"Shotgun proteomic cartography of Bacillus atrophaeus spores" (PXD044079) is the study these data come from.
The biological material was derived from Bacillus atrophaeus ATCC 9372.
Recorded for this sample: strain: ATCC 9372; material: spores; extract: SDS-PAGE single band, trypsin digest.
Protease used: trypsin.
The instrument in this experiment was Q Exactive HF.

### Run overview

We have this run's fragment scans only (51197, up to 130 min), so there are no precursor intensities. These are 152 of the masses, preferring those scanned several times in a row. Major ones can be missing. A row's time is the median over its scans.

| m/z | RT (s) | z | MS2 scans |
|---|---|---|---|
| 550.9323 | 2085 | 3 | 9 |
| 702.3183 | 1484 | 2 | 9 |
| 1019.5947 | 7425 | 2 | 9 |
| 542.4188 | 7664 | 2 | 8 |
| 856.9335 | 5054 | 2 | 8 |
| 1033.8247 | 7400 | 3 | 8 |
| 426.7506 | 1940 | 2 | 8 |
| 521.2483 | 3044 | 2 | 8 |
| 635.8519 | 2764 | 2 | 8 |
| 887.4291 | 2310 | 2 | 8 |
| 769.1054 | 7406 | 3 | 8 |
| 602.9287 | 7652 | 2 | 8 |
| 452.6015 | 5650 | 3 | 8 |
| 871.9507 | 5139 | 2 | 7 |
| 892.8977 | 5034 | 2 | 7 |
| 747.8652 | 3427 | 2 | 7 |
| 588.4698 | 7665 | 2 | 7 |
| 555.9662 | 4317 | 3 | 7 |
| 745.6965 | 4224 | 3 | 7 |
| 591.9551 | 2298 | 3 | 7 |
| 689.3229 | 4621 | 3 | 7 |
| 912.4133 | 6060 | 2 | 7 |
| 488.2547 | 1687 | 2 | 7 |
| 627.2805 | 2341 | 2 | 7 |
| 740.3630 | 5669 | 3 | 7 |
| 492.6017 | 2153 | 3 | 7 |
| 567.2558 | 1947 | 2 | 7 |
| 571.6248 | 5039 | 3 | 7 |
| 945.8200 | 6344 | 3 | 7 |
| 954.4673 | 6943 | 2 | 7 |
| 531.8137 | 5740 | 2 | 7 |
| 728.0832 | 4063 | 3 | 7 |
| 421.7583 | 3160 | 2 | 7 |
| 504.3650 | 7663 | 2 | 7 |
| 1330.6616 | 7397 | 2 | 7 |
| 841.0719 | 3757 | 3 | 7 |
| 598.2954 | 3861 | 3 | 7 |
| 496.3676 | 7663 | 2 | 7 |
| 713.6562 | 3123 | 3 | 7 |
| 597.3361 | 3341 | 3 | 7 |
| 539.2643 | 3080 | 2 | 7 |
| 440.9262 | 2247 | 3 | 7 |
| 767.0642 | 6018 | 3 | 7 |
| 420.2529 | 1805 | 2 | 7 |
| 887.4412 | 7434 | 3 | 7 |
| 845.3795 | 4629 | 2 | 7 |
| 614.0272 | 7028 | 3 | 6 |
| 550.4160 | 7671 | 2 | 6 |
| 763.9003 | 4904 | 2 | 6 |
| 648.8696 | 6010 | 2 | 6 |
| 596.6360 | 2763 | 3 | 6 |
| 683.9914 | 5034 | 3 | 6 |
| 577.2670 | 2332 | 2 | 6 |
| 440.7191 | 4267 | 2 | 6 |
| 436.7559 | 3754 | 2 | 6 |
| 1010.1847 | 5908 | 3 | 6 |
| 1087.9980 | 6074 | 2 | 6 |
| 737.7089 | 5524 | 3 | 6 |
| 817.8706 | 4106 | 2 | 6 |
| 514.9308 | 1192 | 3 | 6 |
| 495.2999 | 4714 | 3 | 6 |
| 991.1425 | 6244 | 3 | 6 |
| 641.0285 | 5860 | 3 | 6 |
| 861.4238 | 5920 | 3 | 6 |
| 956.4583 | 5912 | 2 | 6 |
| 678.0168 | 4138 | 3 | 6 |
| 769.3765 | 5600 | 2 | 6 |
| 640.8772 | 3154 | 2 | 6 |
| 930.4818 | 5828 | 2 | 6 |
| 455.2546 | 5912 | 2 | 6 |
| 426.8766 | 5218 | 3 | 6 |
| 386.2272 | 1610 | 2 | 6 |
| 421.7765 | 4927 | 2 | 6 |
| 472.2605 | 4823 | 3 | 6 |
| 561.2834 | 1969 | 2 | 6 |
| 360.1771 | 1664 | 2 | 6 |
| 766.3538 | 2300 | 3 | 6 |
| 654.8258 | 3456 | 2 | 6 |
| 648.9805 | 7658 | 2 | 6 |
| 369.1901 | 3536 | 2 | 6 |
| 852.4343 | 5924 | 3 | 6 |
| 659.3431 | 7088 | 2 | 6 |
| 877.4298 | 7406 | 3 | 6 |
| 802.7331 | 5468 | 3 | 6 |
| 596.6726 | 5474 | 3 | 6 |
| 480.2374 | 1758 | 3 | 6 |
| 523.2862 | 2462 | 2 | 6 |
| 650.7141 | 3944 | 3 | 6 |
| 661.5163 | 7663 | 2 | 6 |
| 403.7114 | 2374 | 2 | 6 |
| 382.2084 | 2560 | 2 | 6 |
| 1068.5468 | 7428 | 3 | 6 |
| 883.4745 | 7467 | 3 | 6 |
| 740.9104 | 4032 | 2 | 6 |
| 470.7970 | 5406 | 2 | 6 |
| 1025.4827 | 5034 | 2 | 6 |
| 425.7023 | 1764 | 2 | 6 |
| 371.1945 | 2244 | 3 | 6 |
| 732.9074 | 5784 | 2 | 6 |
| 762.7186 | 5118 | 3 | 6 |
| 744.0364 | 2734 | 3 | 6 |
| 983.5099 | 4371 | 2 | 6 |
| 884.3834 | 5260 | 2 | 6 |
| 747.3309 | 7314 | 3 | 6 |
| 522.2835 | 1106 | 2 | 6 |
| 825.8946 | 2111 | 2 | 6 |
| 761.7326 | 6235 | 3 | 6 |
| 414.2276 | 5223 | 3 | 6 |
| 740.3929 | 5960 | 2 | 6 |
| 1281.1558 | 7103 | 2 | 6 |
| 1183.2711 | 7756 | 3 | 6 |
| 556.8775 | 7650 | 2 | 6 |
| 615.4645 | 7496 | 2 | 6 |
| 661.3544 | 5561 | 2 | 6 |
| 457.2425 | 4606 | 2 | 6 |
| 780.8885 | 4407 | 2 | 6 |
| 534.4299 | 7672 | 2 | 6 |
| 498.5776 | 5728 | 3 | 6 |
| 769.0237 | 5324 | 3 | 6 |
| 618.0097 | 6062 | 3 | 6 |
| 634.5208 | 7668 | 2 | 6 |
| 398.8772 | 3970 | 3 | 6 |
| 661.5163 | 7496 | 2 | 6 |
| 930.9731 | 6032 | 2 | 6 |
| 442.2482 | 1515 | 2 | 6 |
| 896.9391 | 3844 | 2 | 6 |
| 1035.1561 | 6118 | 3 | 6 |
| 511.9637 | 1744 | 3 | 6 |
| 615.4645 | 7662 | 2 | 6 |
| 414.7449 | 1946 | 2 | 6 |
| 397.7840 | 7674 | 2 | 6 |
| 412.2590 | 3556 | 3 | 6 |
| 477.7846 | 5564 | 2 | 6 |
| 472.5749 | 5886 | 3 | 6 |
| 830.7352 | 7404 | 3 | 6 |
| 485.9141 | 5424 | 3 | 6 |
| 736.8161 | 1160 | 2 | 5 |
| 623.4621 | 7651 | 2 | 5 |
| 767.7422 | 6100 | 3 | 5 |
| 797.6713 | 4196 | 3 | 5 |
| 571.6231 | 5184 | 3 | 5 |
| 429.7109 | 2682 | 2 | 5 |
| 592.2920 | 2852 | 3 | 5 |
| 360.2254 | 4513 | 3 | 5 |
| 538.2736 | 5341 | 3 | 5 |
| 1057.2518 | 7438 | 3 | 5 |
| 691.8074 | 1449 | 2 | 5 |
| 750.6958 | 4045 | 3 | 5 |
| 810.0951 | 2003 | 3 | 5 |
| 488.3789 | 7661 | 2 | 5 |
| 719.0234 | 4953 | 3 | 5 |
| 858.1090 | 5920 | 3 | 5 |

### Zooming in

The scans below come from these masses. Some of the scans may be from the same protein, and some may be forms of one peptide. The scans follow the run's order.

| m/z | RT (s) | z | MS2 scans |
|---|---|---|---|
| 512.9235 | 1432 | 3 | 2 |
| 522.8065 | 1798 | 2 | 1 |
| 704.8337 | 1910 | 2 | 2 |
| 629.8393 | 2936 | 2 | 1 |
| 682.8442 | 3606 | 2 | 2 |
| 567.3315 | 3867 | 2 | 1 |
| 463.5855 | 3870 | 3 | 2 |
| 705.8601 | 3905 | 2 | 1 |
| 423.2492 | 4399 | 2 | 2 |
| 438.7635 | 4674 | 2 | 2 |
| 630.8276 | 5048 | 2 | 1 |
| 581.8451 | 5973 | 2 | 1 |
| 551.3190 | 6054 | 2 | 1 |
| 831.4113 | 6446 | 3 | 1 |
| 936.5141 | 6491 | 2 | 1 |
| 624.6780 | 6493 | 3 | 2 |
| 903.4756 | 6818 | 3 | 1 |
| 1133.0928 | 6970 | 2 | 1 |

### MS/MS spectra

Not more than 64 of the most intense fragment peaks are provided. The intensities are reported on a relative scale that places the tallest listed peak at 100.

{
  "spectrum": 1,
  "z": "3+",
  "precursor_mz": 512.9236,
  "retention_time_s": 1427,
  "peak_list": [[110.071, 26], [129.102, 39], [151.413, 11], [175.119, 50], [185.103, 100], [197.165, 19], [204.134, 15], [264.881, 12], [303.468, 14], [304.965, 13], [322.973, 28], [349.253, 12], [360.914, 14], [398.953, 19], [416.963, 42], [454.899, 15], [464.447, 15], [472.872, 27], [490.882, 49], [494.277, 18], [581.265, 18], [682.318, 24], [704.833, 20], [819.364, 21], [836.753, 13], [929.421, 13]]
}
Possible identities:
1) KINSFQHTEYNR [very likely, 90%]
Peaks accounted for: immonium H at 110.071 | y1 at 175.119 | y4 at 581.265 | y5 at 682.318 | y11²⁺ at 704.833 | y6 at 819.364 | y7-H2O at 929.421

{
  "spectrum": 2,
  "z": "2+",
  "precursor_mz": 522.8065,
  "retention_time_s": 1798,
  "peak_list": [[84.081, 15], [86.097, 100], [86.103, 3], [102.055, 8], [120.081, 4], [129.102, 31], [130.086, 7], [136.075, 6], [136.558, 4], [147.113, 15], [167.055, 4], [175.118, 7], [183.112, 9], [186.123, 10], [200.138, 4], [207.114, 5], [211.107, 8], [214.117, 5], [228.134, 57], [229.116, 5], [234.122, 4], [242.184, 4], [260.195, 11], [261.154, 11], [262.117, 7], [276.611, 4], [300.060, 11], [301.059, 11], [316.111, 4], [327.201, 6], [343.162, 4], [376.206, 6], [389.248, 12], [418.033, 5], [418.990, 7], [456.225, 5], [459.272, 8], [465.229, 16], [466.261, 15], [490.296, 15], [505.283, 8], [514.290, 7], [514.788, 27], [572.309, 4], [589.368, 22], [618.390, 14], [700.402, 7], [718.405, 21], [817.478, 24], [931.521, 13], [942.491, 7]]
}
Possible identities:
1) INVESIKNK [near certain, 99%]
Peaks accounted for: immonium K-NH3 at 84.081 | immonium L/I at 86.097 | immonium E at 102.055 | y1-H2O at 129.102 | y1-NH3 at 130.086 | y1 at 147.113 | internal-NV-CO at 186.123 | a2 at 200.138 | b2-NH3 at 211.107 | internal-NV at 214.117 | b2 at 228.134 | internal-VE at 229.116 | internal-IK at 242.184 | y2 at 261.154 | b3 at 327.201 | internal-NVE at 343.162 | y3 at 389.248 | y8²⁺ at 466.261 | parent-NH3²⁺ at 514.290 | y5 at 589.368 | y6-H2O at 700.402 | y6 at 718.405 | y7 at 817.478 | y8 at 931.521

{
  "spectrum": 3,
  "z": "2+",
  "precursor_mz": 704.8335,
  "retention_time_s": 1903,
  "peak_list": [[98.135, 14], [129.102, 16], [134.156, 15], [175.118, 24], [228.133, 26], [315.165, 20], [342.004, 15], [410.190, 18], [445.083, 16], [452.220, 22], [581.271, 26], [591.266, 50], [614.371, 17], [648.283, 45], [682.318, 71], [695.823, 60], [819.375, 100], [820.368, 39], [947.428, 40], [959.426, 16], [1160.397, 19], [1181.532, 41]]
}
Relative to scan 1, this peptide measures about 128.10 Da lighter. Shared peaks include that scan's y1, y4, y5 and y6.
Possible identities:
1) INSFQHTEYNR [near certain, 99%]
Peaks accounted for: y1 at 175.118 | b2 at 228.133 | b3 at 315.165 | y6²⁺ at 410.190 | y3 at 452.220 | y4 at 581.271 | y9²⁺ at 591.266 | y10²⁺ at 648.283 | y5 at 682.318 | parent-H2O²⁺ at 695.823 | y6 at 819.375 | y7 at 947.428 | y9 at 1181.532

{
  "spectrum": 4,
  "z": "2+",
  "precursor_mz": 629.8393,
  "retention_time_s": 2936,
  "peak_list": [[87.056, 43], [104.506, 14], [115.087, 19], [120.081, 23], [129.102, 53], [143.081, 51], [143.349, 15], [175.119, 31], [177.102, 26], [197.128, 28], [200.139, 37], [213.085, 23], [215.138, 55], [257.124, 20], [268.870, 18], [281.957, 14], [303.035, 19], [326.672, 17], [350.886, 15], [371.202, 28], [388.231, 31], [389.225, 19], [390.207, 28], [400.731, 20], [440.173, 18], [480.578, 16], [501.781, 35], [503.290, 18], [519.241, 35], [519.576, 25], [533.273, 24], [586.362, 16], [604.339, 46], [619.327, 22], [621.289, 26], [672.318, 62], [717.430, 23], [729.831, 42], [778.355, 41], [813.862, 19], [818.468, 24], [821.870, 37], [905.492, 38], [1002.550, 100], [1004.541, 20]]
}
Possible identities:
1) AANPSTITITNR [near certain, 99%]
Peaks accounted for: immonium N at 87.056 | a2 at 115.087 | b2 at 143.081 | y1 at 175.119 | b3 at 257.124 | y3 at 390.207 | y7-H2O²⁺ at 400.731 | y9²⁺ at 501.781 | y4 at 503.290 | y5 at 604.339 | y6 at 717.430 | y7 at 818.468 | y8 at 905.492 | y9 at 1002.550

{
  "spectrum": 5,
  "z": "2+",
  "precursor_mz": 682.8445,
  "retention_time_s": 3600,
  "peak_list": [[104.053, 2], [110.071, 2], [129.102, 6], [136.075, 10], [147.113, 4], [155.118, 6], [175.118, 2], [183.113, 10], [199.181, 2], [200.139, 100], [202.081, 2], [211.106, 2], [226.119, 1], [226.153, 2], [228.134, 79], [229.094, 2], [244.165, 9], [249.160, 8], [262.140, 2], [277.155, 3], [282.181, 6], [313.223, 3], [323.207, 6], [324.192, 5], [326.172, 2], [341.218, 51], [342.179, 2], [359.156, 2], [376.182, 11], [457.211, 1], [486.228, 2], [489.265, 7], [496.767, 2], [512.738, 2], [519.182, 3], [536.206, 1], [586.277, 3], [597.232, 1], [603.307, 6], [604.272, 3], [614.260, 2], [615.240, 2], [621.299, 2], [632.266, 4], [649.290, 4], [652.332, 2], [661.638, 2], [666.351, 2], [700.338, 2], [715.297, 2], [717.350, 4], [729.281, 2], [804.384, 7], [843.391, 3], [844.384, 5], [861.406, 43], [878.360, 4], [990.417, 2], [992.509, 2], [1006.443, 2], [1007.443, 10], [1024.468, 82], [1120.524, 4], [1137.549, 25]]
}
Possible identities:
1) NLIYGSNNLNDK [near certain, 99%]
Peaks accounted for: y1-H2O at 129.102 | immonium Y at 136.075 | y1 at 147.113 | a2 at 200.139 | internal-SN at 202.081 | b2-NH3 at 211.106 | b2 at 228.134 | internal-NN at 229.094 | internal-IY-CO at 249.160 | y2 at 262.140 | internal-IY at 277.155 | a3 at 313.223 | b3-H2O at 323.207 | b3-NH3 at 324.192 | b3 at 341.218 | internal-NNL at 342.179 | y3-NH3 at 359.156 | y3 at 376.182 | y4 at 489.265 | y9²⁺ at 512.738 | y5-NH3 at 586.277 | y5 at 603.307 | y6 at 717.350 | y7 at 804.384 | y8-H2O at 843.391 | y8-NH3 at 844.384 | y8 at 861.406 | y9-NH3 at 1007.443 | y9 at 1024.468 | y10-NH3 at 1120.524 | y10 at 1137.549

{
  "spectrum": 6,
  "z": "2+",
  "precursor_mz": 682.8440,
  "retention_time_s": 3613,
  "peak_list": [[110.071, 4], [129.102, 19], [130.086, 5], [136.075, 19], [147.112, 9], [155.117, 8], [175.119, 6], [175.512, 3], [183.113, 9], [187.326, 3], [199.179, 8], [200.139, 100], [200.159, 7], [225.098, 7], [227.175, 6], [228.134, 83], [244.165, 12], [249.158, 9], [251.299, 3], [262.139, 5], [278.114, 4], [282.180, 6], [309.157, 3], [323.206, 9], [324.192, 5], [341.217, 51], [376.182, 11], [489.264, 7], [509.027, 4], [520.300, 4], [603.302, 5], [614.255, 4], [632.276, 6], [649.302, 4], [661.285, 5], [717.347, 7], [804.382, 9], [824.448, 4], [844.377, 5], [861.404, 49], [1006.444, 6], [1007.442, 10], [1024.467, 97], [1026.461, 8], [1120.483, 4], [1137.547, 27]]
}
Same precursor as scan 5 and at about the same time. The peaks in common include scan 5's y3, y4, y5, y6, y7, y8, y9 and y10.
Possible identities:
1) NLIYGSNNLNDK [near certain, 99%]
Peaks accounted for: y1-H2O at 129.102 | y1-NH3 at 130.086 | immonium Y at 136.075 | y1 at 147.112 | internal-LI-CO at 199.179 | a2 at 200.139 | internal-LI at 227.175 | b2 at 228.134 | y2 at 262.139 | b3-H2O at 323.206 | b3-NH3 at 324.192 | b3 at 341.217 | y3 at 376.182 | y4 at 489.264 | y5 at 603.302 | y6 at 717.347 | y7 at 804.382 | y8-NH3 at 844.377 | y8 at 861.404 | y9-H2O at 1006.444 | y9-NH3 at 1007.442 | y9 at 1024.467 | y10 at 1137.547

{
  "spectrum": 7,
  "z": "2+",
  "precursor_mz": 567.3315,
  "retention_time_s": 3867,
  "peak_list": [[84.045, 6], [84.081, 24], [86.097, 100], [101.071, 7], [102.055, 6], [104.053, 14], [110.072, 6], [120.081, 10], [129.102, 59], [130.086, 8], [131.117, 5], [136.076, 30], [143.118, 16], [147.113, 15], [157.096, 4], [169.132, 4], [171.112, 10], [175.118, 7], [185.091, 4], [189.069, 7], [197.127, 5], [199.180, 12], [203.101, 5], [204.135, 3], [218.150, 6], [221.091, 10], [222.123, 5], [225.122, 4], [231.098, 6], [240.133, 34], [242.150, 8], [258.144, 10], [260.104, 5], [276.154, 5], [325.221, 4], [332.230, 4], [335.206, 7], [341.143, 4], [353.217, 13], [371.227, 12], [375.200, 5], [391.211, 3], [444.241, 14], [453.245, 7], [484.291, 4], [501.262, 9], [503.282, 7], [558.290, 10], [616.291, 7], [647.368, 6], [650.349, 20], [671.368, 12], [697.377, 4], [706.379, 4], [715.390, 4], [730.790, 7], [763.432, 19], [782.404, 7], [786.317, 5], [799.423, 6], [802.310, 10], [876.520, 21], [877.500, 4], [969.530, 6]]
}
Possible identities:
1) EKIIFNLEK [near certain, 99%]
Peaks accounted for: immonium E-H2O at 84.045 | immonium K-NH3 at 84.081 | immonium L/I at 86.097 | a1 at 102.055 | immonium F at 120.081 | y1-H2O at 129.102 | y1-NH3 at 130.086 | y1 at 147.113 | b2-H2O at 240.133 | b2 at 258.144 | y2 at 276.154 | b3-H2O at 353.217 | b3 at 371.227 | internal-IFN at 375.200 | y4 at 503.282 | y5 at 650.349 | y6 at 763.432 | y7 at 876.520 | b8-H2O at 969.530

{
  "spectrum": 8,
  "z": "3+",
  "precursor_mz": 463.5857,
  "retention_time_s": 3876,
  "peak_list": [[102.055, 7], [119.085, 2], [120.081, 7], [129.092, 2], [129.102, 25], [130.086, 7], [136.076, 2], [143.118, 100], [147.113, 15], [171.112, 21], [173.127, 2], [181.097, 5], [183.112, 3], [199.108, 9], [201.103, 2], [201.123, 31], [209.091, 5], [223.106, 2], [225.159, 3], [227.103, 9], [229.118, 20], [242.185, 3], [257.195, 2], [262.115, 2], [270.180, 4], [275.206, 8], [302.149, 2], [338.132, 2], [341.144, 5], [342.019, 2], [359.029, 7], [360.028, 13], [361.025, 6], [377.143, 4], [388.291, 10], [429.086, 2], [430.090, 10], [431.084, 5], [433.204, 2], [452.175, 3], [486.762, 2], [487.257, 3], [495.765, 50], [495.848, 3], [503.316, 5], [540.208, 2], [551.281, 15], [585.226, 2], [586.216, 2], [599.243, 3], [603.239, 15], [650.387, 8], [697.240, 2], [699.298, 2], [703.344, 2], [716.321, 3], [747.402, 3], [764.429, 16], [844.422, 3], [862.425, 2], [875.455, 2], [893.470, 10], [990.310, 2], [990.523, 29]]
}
Possible identities:
1) GIVEPENFDIKK [near certain, 99%]
Peaks accounted for: immonium E at 102.055 | immonium F at 120.081 | y1-H2O at 129.102 | y1-NH3 at 130.086 | a2 at 143.118 | y1 at 147.113 | b2 at 171.112 | internal-EP-CO at 199.108 | internal-VE-CO at 201.123 | internal-EP-H2O at 209.091 | internal-EP at 227.103 | internal-VE at 229.118 | a3 at 242.185 | y2-H2O at 257.195 | internal-NF at 262.115 | b3 at 270.180 | y2 at 275.206 | internal-PEN at 341.144 | internal-NFD at 377.143 | y3 at 388.291 | y8-H2O²⁺ at 486.762 | y8-NH3²⁺ at 487.257 | y8²⁺ at 495.765 | y4 at 503.316 | y9-H2O²⁺ at 551.281 | internal-PENFD at 603.239 | y5 at 650.387 | internal-PENFDI at 716.321 | y6-NH3 at 747.402 | y6 at 764.429 | y7-H2O at 875.455 | y7 at 893.470 | y8 at 990.523

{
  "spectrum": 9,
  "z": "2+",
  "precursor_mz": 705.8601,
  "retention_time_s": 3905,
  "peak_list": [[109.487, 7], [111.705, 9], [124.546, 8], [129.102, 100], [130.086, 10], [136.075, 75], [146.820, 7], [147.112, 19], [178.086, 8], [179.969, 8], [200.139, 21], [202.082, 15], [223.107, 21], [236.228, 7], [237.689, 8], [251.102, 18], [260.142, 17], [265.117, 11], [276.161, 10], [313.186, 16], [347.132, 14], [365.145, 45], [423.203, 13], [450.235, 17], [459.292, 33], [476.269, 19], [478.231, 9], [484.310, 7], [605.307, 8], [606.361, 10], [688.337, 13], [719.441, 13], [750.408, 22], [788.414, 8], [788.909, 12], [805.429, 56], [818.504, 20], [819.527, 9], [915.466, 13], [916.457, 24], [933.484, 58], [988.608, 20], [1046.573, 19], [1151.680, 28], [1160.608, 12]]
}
Possible identities:
1) YSNIQVTESLEK [near certain, 99%]
Peaks accounted for: y1-H2O at 129.102 | y1-NH3 at 130.086 | immonium Y at 136.075 | y1 at 147.112 | internal-SN at 202.082 | a2 at 223.107 | b2 at 251.102 | b3-H2O at 347.132 | b3 at 365.145 | a4 at 450.235 | y4 at 476.269 | b4 at 478.231 | y5 at 605.307 | b6-NH3 at 688.337 | y7 at 805.429 | y8-H2O at 915.466 | y8-NH3 at 916.457 | y8 at 933.484 | y9 at 1046.573 | y10 at 1160.608

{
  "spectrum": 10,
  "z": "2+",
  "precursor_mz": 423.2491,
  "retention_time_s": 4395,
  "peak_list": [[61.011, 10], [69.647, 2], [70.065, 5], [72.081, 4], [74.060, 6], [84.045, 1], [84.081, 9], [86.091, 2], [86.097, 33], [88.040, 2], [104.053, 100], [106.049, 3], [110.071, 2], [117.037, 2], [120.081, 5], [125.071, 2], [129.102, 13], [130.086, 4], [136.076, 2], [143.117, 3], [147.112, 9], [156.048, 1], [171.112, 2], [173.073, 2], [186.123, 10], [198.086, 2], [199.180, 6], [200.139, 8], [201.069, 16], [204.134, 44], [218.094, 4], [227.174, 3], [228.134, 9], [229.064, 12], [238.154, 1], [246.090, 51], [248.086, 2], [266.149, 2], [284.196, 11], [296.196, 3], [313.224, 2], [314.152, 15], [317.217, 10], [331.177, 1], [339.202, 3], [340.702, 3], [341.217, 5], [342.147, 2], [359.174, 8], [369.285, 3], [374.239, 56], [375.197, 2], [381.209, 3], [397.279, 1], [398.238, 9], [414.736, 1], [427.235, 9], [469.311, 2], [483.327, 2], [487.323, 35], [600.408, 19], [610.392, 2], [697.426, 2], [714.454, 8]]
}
Possible identities:
1) MNIIGIGK [near certain, 99%]
Peaks accounted for: immonium K-NH3 at 84.081 | immonium L/I at 86.097 | immonium M at 104.053 | y1-H2O at 129.102 | y1-NH3 at 130.086 | internal-IG-CO at 143.117 | y1 at 147.112 | internal-IG at 171.112 | y2-H2O at 186.123 | internal-II-CO at 199.180 | internal-NI-CO at 200.139 | y2 at 204.134 | a2 at 218.094 | internal-II at 227.174 | internal-NI at 228.134 | b2-NH3 at 229.064 | b2 at 246.090 | internal-IIG at 284.196 | y3 at 317.217 | a3 at 331.177 | internal-NII at 341.217 | b3-NH3 at 342.147 | b3 at 359.174 | y4 at 374.239 | internal-IIGI at 397.279 | internal-NIIG at 398.238 | parent-NH3²⁺ at 414.736 | y5 at 487.323 | y6 at 600.408 | y7-NH3 at 697.426 | y7 at 714.454

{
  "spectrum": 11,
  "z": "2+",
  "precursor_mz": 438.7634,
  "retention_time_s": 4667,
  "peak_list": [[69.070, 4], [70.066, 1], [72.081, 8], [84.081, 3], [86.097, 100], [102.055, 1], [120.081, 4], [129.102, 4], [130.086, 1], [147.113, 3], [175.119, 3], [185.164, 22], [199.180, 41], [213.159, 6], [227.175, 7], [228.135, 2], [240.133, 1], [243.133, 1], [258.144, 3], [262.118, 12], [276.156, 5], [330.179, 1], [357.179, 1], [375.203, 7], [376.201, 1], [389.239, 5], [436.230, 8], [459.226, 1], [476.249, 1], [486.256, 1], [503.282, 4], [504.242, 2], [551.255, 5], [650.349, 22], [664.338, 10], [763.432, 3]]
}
Relative to scan 7, the neutral mass is about 257.14 Da lighter. Recurring here: that scan's y1, y2, y4, y5 and y6.
Possible identities:
1) IIFNLEK [near certain, 99%]
Peaks accounted for: immonium K-NH3 at 84.081 | immonium L/I at 86.097 | immonium E at 102.055 | immonium F at 120.081 | y1-H2O at 129.102 | y1-NH3 at 130.086 | y1 at 147.113 | a2 at 199.180 | b2 at 227.175 | internal-NL at 228.135 | internal-LE at 243.133 | y2-H2O at 258.144 | internal-FN at 262.118 | y2 at 276.156 | internal-NLE at 357.179 | internal-IFN at 375.203 | y3 at 389.239 | y4-NH3 at 486.256 | y4 at 503.282 | internal-FNLE at 504.242 | y5 at 650.349 | y6 at 763.432

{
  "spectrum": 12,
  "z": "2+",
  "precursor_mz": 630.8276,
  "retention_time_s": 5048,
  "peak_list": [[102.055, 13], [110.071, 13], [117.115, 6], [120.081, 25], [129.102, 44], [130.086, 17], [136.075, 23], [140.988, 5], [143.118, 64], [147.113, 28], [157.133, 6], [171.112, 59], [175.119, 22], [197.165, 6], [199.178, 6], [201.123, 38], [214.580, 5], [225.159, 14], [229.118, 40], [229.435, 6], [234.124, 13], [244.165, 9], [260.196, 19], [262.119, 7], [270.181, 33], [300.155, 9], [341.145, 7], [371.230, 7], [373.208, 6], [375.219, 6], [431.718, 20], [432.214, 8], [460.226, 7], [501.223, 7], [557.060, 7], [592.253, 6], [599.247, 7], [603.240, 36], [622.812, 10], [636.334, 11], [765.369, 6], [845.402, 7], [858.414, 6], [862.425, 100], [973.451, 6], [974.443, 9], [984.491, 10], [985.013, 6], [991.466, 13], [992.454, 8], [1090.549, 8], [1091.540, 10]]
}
Against scan 8, the neutral mass is about 128.09 Da lighter. Recurring here: that scan's b2, b3 and y1. Shifted by that mass: scan 8's y3 to 260.196 (y2 here), y4 to 375.219 (y3 here), y6 to 636.334 (y5 here), y7 to 765.369 (y6 here), y8 to 862.425 (y7 here).
Possible identities:
1) GIVEPENFDIK [near certain, 99%]
Peaks accounted for: immonium E at 102.055 | immonium F at 120.081 | y1-H2O at 129.102 | y1-NH3 at 130.086 | a2 at 143.118 | y1 at 147.113 | b2 at 171.112 | internal-VE-CO at 201.123 | internal-VE at 229.118 | internal-NF-CO at 234.124 | y2 at 260.196 | internal-NF at 262.119 | b3 at 270.181 | internal-PEN at 341.145 | y3 at 375.219 | y7²⁺ at 431.718 | internal-PENFD at 603.240 | y5 at 636.334 | y6 at 765.369 | y7-NH3 at 845.402 | y7 at 862.425 | y8-NH3 at 974.443 | y8 at 991.466 | y9 at 1090.549

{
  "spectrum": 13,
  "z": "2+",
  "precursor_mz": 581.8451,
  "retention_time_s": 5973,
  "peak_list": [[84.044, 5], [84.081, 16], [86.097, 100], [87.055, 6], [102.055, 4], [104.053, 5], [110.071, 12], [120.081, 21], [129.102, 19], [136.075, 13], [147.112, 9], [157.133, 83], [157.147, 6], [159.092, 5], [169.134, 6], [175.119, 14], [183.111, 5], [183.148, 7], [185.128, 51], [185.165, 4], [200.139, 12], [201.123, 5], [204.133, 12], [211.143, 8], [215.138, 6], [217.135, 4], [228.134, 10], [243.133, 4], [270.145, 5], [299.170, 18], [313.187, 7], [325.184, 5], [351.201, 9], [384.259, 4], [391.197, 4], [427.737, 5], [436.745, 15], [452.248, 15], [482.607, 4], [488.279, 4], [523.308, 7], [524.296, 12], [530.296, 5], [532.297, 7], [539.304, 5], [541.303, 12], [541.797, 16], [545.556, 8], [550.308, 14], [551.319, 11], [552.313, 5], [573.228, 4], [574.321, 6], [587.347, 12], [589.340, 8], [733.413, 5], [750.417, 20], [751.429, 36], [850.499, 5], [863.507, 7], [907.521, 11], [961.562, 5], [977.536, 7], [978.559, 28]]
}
Possible identities:
1) ALAGVSLVTFGK [near certain, 99%]
Peaks accounted for: immonium K-NH3 at 84.081 | immonium L/I at 86.097 | immonium F at 120.081 | y1-H2O at 129.102 | y1 at 147.112 | a2 at 157.133 | internal-SL-H2O at 183.111 | b2 at 185.128 | internal-SL at 201.123 | y2 at 204.133 | internal-AGV at 228.134 | b4 at 313.187 | y3 at 351.201 | y4 at 452.248 | y5 at 551.319 | y7 at 751.429 | y8 at 850.499 | y9 at 907.521 | y10 at 978.559

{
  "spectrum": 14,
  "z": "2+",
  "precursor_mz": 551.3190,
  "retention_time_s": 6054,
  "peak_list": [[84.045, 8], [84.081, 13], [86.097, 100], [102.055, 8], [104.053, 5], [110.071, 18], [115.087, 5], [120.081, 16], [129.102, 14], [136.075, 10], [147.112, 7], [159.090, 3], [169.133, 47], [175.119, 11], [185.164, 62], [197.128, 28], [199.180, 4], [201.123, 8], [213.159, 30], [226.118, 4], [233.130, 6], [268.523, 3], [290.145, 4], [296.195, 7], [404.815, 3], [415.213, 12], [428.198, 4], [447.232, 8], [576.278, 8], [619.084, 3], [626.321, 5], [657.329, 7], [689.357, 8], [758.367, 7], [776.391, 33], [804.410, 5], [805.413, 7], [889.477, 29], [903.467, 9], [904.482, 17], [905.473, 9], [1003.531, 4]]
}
Possible identities:
1) LVISLENWK [near certain, 99%]
Peaks accounted for: immonium E-H2O at 84.045 | immonium K-NH3 at 84.081 | immonium L/I at 86.097 | immonium E at 102.055 | y1-H2O at 129.102 | y1 at 147.112 | immonium W at 159.090 | a2 at 185.164 | internal-IS at 201.123 | b2 at 213.159 | y3 at 447.232 | y4 at 576.278 | y5 at 689.357 | y6 at 776.391 | y7 at 889.477

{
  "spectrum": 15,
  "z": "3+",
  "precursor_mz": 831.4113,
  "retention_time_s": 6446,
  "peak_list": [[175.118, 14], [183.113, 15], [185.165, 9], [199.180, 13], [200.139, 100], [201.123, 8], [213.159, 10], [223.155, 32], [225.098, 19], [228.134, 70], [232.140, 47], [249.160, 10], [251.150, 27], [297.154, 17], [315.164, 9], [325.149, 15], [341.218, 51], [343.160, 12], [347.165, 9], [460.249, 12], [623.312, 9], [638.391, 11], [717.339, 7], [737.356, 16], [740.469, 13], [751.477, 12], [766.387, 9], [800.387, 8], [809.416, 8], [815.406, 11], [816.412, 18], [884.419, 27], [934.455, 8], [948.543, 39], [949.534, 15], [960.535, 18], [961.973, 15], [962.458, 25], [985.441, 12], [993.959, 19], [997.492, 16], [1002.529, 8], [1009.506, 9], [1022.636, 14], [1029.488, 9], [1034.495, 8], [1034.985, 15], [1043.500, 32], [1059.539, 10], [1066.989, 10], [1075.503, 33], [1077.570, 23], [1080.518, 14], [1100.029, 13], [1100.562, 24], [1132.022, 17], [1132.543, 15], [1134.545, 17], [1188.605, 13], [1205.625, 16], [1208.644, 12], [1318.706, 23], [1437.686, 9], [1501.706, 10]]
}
Possible identities:
1) NLIYGSNNLNDKM[+15.9949]IFNYLDGR isolated at M+2 [near certain, 99%]
Peaks accounted for: y1 at 175.118 | a2 at 200.139 | b2 at 228.134 | y2 at 232.140 | b3 at 341.218 | internal-LND at 343.160 | y3 at 347.165 | y4 at 460.249 | y5 at 623.312 | y18³⁺ at 717.339 | y6 at 737.356 | y7 at 884.419 | b16²⁺ at 934.455 | y17-CH4SO²⁺ at 961.973 | y17-NH3²⁺ at 985.441 | y17²⁺ at 993.959 | y8 at 997.492 | y18-CH4SO²⁺ at 1043.500 | y18-NH3²⁺ at 1066.989 | y18²⁺ at 1075.503 | y19²⁺ at 1132.022 | y20²⁺ at 1188.605 | y10-CH4SO at 1208.644 | y12 at 1501.706

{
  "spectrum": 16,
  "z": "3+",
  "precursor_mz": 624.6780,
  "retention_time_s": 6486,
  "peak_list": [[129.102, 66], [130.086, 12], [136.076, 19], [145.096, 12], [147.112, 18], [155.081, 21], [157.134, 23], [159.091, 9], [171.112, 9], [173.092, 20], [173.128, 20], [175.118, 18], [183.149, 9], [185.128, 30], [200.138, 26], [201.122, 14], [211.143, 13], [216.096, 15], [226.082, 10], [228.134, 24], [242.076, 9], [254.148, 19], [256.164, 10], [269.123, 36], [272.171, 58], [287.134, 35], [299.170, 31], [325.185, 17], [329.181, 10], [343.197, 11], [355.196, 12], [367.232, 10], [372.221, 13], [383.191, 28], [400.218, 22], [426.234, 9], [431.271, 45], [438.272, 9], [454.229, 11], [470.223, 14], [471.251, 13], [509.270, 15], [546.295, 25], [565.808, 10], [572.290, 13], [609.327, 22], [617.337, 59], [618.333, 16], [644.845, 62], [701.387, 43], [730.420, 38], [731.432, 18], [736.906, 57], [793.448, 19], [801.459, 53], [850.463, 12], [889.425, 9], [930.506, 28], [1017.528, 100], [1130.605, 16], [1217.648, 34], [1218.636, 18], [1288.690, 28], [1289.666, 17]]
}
Possible identities:
1) ATNLAIASISEAIADAGRK [near certain, 99%]
Peaks accounted for: y1-H2O at 129.102 | y1-NH3 at 130.086 | a2 at 145.096 | y1 at 147.112 | b2-H2O at 155.081 | internal-LA-CO at 157.134 | b2 at 173.092 | internal-SI-CO at 173.128 | internal-LA at 185.128 | internal-NL-CO at 200.138 | internal-SI at 201.122 | internal-TN at 216.096 | internal-NL at 228.134 | internal-AIA at 256.164 | b3-H2O at 269.123 | b3 at 287.134 | internal-NLA at 299.170 | internal-TNL at 329.181 | internal-AIAS at 343.197 | a4 at 372.221 | b4-NH3 at 383.191 | b4 at 400.218 | y4 at 431.271 | b5-NH3 at 454.229 | b5 at 471.251 | y10²⁺ at 509.270 | y5 at 546.295 | y11²⁺ at 565.808 | y12²⁺ at 609.327 | y6 at 617.337 | y13²⁺ at 644.845 | y14²⁺ at 701.387 | y7 at 730.420 | y15²⁺ at 736.906 | y16²⁺ at 793.448 | y8 at 801.459 | y17²⁺ at 850.463 | y9 at 930.506 | y10 at 1017.528 | y11 at 1130.605 | y12 at 1217.648 | y13 at 1288.690

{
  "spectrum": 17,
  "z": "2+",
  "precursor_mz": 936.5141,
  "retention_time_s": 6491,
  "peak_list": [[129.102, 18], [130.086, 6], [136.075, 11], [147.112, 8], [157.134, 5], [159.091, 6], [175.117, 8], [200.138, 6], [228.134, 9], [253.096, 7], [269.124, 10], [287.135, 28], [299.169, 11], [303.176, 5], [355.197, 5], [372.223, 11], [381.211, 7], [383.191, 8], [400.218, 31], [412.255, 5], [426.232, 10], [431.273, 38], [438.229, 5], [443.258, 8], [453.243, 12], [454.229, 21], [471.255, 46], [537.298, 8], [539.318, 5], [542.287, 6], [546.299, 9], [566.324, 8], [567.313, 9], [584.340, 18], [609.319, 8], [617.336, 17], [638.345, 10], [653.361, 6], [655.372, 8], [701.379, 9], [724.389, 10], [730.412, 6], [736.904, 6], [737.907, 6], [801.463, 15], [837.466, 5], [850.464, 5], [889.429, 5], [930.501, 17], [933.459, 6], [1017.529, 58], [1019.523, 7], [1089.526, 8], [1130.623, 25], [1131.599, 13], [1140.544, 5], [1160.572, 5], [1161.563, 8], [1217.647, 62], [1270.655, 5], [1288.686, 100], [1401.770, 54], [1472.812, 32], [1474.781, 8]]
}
Same neutral mass as scan 16, in a different charge state and at about the same time. Recurring here: scan 16's y10, y11, y12, y12²⁺, y13, y14²⁺, y15²⁺ and y17²⁺.
Possible identities:
1) ATNLAIASISEAIADAGRK [near certain, 99%]
Peaks accounted for: y1-H2O at 129.102 | y1-NH3 at 130.086 | y1 at 147.112 | internal-NL-CO at 200.138 | internal-NL at 228.134 | b3-H2O at 269.124 | b3 at 287.135 | internal-NLA at 299.169 | a4 at 372.223 | b4-NH3 at 383.191 | b4 at 400.218 | internal-NLAI at 412.255 | y4 at 431.273 | a5 at 443.258 | b5-H2O at 453.243 | b5-NH3 at 454.229 | b5 at 471.255 | y5 at 546.299 | b6-H2O at 566.324 | b6-NH3 at 567.313 | b6 at 584.340 | y12²⁺ at 609.319 | y6 at 617.336 | b7-NH3 at 638.345 | b7 at 655.372 | y14²⁺ at 701.379 | b8-H2O at 724.389 | y7 at 730.412 | y15²⁺ at 736.904 | y8 at 801.463 | y17²⁺ at 850.464 | y9 at 930.501 | y10 at 1017.529 | y11 at 1130.623 | y12 at 1217.647 | y13-H2O at 1270.655 | y13 at 1288.686 | y14 at 1401.770 | y15 at 1472.812

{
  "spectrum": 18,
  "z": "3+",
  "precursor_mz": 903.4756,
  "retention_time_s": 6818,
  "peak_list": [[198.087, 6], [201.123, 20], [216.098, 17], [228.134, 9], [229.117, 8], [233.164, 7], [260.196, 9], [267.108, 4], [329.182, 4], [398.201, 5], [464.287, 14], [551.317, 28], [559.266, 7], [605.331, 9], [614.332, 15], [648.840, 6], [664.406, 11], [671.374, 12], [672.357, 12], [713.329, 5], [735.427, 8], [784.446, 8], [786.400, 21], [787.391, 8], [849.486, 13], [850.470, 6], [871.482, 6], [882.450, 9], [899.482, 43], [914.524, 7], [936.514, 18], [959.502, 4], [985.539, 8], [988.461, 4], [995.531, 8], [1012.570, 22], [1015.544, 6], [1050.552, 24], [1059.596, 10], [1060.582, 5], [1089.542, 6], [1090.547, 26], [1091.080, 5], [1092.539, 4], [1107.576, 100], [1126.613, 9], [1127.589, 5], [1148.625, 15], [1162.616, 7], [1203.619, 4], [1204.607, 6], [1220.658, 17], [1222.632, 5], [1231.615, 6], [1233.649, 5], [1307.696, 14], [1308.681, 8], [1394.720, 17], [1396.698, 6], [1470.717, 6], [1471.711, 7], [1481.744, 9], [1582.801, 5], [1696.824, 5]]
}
Possible identities:
1) DISKDLNIINTSSSIGNSNALSGFLK [near certain, 99%]
Peaks accounted for: internal-NT-H2O at 198.087 | a2 at 201.123 | internal-NT at 216.098 | internal-LN at 228.134 | b2 at 229.117 | y2 at 260.196 | internal-INT at 329.182 | y4 at 464.287 | y5 at 551.317 | b5 at 559.266 | b11-H2O²⁺ at 605.331 | b11²⁺ at 614.332 | b12-H2O²⁺ at 648.840 | y6 at 664.406 | b6 at 672.357 | y7 at 735.427 | b7 at 786.400 | y8 at 849.486 | a8 at 871.482 | b8-NH3 at 882.450 | b8 at 899.482 | y9 at 936.514 | b9-NH3 at 995.531 | b9 at 1012.570 | y10 at 1050.552 | y11-NH3 at 1090.547 | y11 at 1107.576 | b10 at 1126.613 | y12-NH3 at 1203.619 | y12 at 1220.658 | y13 at 1307.696 | y14 at 1394.720 | b14-H2O at 1470.717 | b14-NH3 at 1471.711 | y15 at 1481.744 | y16 at 1582.801 | y17 at 1696.824

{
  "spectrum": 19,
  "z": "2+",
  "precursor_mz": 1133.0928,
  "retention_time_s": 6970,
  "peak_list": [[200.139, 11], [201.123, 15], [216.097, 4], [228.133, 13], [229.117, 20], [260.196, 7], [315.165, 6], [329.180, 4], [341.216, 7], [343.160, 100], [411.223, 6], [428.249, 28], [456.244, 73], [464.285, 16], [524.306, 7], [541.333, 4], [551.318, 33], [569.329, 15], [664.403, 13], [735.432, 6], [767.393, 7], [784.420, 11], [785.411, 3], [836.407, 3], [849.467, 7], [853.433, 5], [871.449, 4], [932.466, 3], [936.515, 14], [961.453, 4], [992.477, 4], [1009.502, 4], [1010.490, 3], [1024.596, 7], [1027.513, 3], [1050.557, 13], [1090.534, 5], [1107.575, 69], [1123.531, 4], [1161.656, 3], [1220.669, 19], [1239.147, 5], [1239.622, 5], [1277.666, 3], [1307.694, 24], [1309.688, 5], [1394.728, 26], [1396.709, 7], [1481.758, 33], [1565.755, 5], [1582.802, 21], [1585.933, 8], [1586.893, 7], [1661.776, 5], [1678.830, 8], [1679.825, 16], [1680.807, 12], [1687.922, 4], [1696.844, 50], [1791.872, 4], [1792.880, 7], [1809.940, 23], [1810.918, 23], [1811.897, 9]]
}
Against scan 18, the neutral mass is about 443.23 Da lighter. Shared peaks include scan 18's y10, y11, y12, y13, y14, y15, y16 and y17. Moved by the same mass: scan 18's b7 to 343.160 (b3 here), b8 to 456.244 (b4 here), b9 to 569.329 (b5 here).
Possible identities:
1) DLNIINTSSSIGNSNALSGFLK [near certain, 99%]
Peaks accounted for: internal-LN-CO at 200.139 | a2 at 201.123 | internal-NT at 216.097 | internal-LN at 228.133 | b2 at 229.117 | y2 at 260.196 | a3 at 315.165 | internal-INT at 329.180 | internal-LNI at 341.216 | b3 at 343.160 | a4 at 428.249 | b4 at 456.244 | y4 at 464.285 | a5 at 541.333 | y5 at 551.318 | b5 at 569.329 | y6 at 664.403 | y7 at 735.432 | b7-NH3 at 767.393 | b7 at 784.420 | b8-H2O at 853.433 | b8 at 871.449 | y9 at 936.515 | b10-H2O at 1027.513 | y10 at 1050.557 | y11 at 1107.575 | y12 at 1220.669 | y13 at 1307.694 | y14 at 1394.728 | y15 at 1481.758 | y16 at 1582.802 | y17-H2O at 1678.830 | y17-NH3 at 1679.825 | y17 at 1696.844 | y18 at 1809.940

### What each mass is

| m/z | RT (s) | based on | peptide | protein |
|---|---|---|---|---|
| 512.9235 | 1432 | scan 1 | KINSFQHTEYNR | Beta-ketoacyl synthase (A0ABM9SYB9) |
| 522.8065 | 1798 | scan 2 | INVESIKNK | Beta-ketoacyl synthase (A0ABM9SYB9) |
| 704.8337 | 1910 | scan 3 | INSFQHTEYNR | Beta-ketoacyl synthase (A0ABM9SYB9) |
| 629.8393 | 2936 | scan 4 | AANPSTITITNR | Late competence protein ComER (A0ABN3ZBG6) |
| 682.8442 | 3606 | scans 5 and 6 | NLIYGSNNLNDK | Beta-ketoacyl synthase (A0ABM9SYB9) |
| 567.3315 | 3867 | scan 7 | EKIIFNLEK | Beta-ketoacyl synthase (A0ABM9SYB9) |
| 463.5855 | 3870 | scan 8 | GIVEPENFDIKK | Beta-ketoacyl synthase (A0ABM9SYB9) |
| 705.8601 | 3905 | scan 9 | YSNIQVTESLEK | Late competence protein ComER (A0ABN3ZBG6) |
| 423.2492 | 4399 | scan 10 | MNIIGIGK | Beta-ketoacyl synthase (A0ABM9SYB9) |
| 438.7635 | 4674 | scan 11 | IIFNLEK | Beta-ketoacyl synthase (A0ABM9SYB9) |
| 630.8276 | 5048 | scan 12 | GIVEPENFDIK | Beta-ketoacyl synthase (A0ABM9SYB9) |
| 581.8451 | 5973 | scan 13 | ALAGVSLVTFGK | Late competence protein ComER (A0ABN3ZBG6) |
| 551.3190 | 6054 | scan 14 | LVISLENWK | YkoN (A0ABN3Z743) |
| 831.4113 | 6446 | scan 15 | NLIYGSNNLNDKM[+15.9949]IFNYLDGR isolated at M+2 | Beta-ketoacyl synthase (A0ABM9SYB9) |
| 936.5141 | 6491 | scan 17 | ATNLAIASISEAIADAGRK | Beta-ketoacyl synthase (A0ABM9SYB9) |
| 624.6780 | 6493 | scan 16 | ATNLAIASISEAIADAGRK | Beta-ketoacyl synthase (A0ABM9SYB9) |
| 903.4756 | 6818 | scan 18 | DISKDLNIINTSSSIGNSNALSGFLK | Beta-ketoacyl synthase (A0ABM9SYB9) |
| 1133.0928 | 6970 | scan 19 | DLNIINTSSSIGNSNALSGFLK | Beta-ketoacyl synthase (A0ABM9SYB9) |

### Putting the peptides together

- Scans 1, 2, 3, 5, 6, 7, 8, 10, 11, 12, 15, 16, 17, 18 and 19: 13 peptides of Beta-ketoacyl synthase (BATR1942_00930, A0ABM9SYB9). These scans cover residues 1-8, 14-22, 27-38, 51-69, 209-229 and 238-284 of its 313 residues.
- Scans 4, 9 and 13: 3 peptides of Late competence protein ComER (BATR1942_11120, A0ABN3ZBG6). These scans cover residues 24-35, 47-58 and 123-134 of its 273 residues.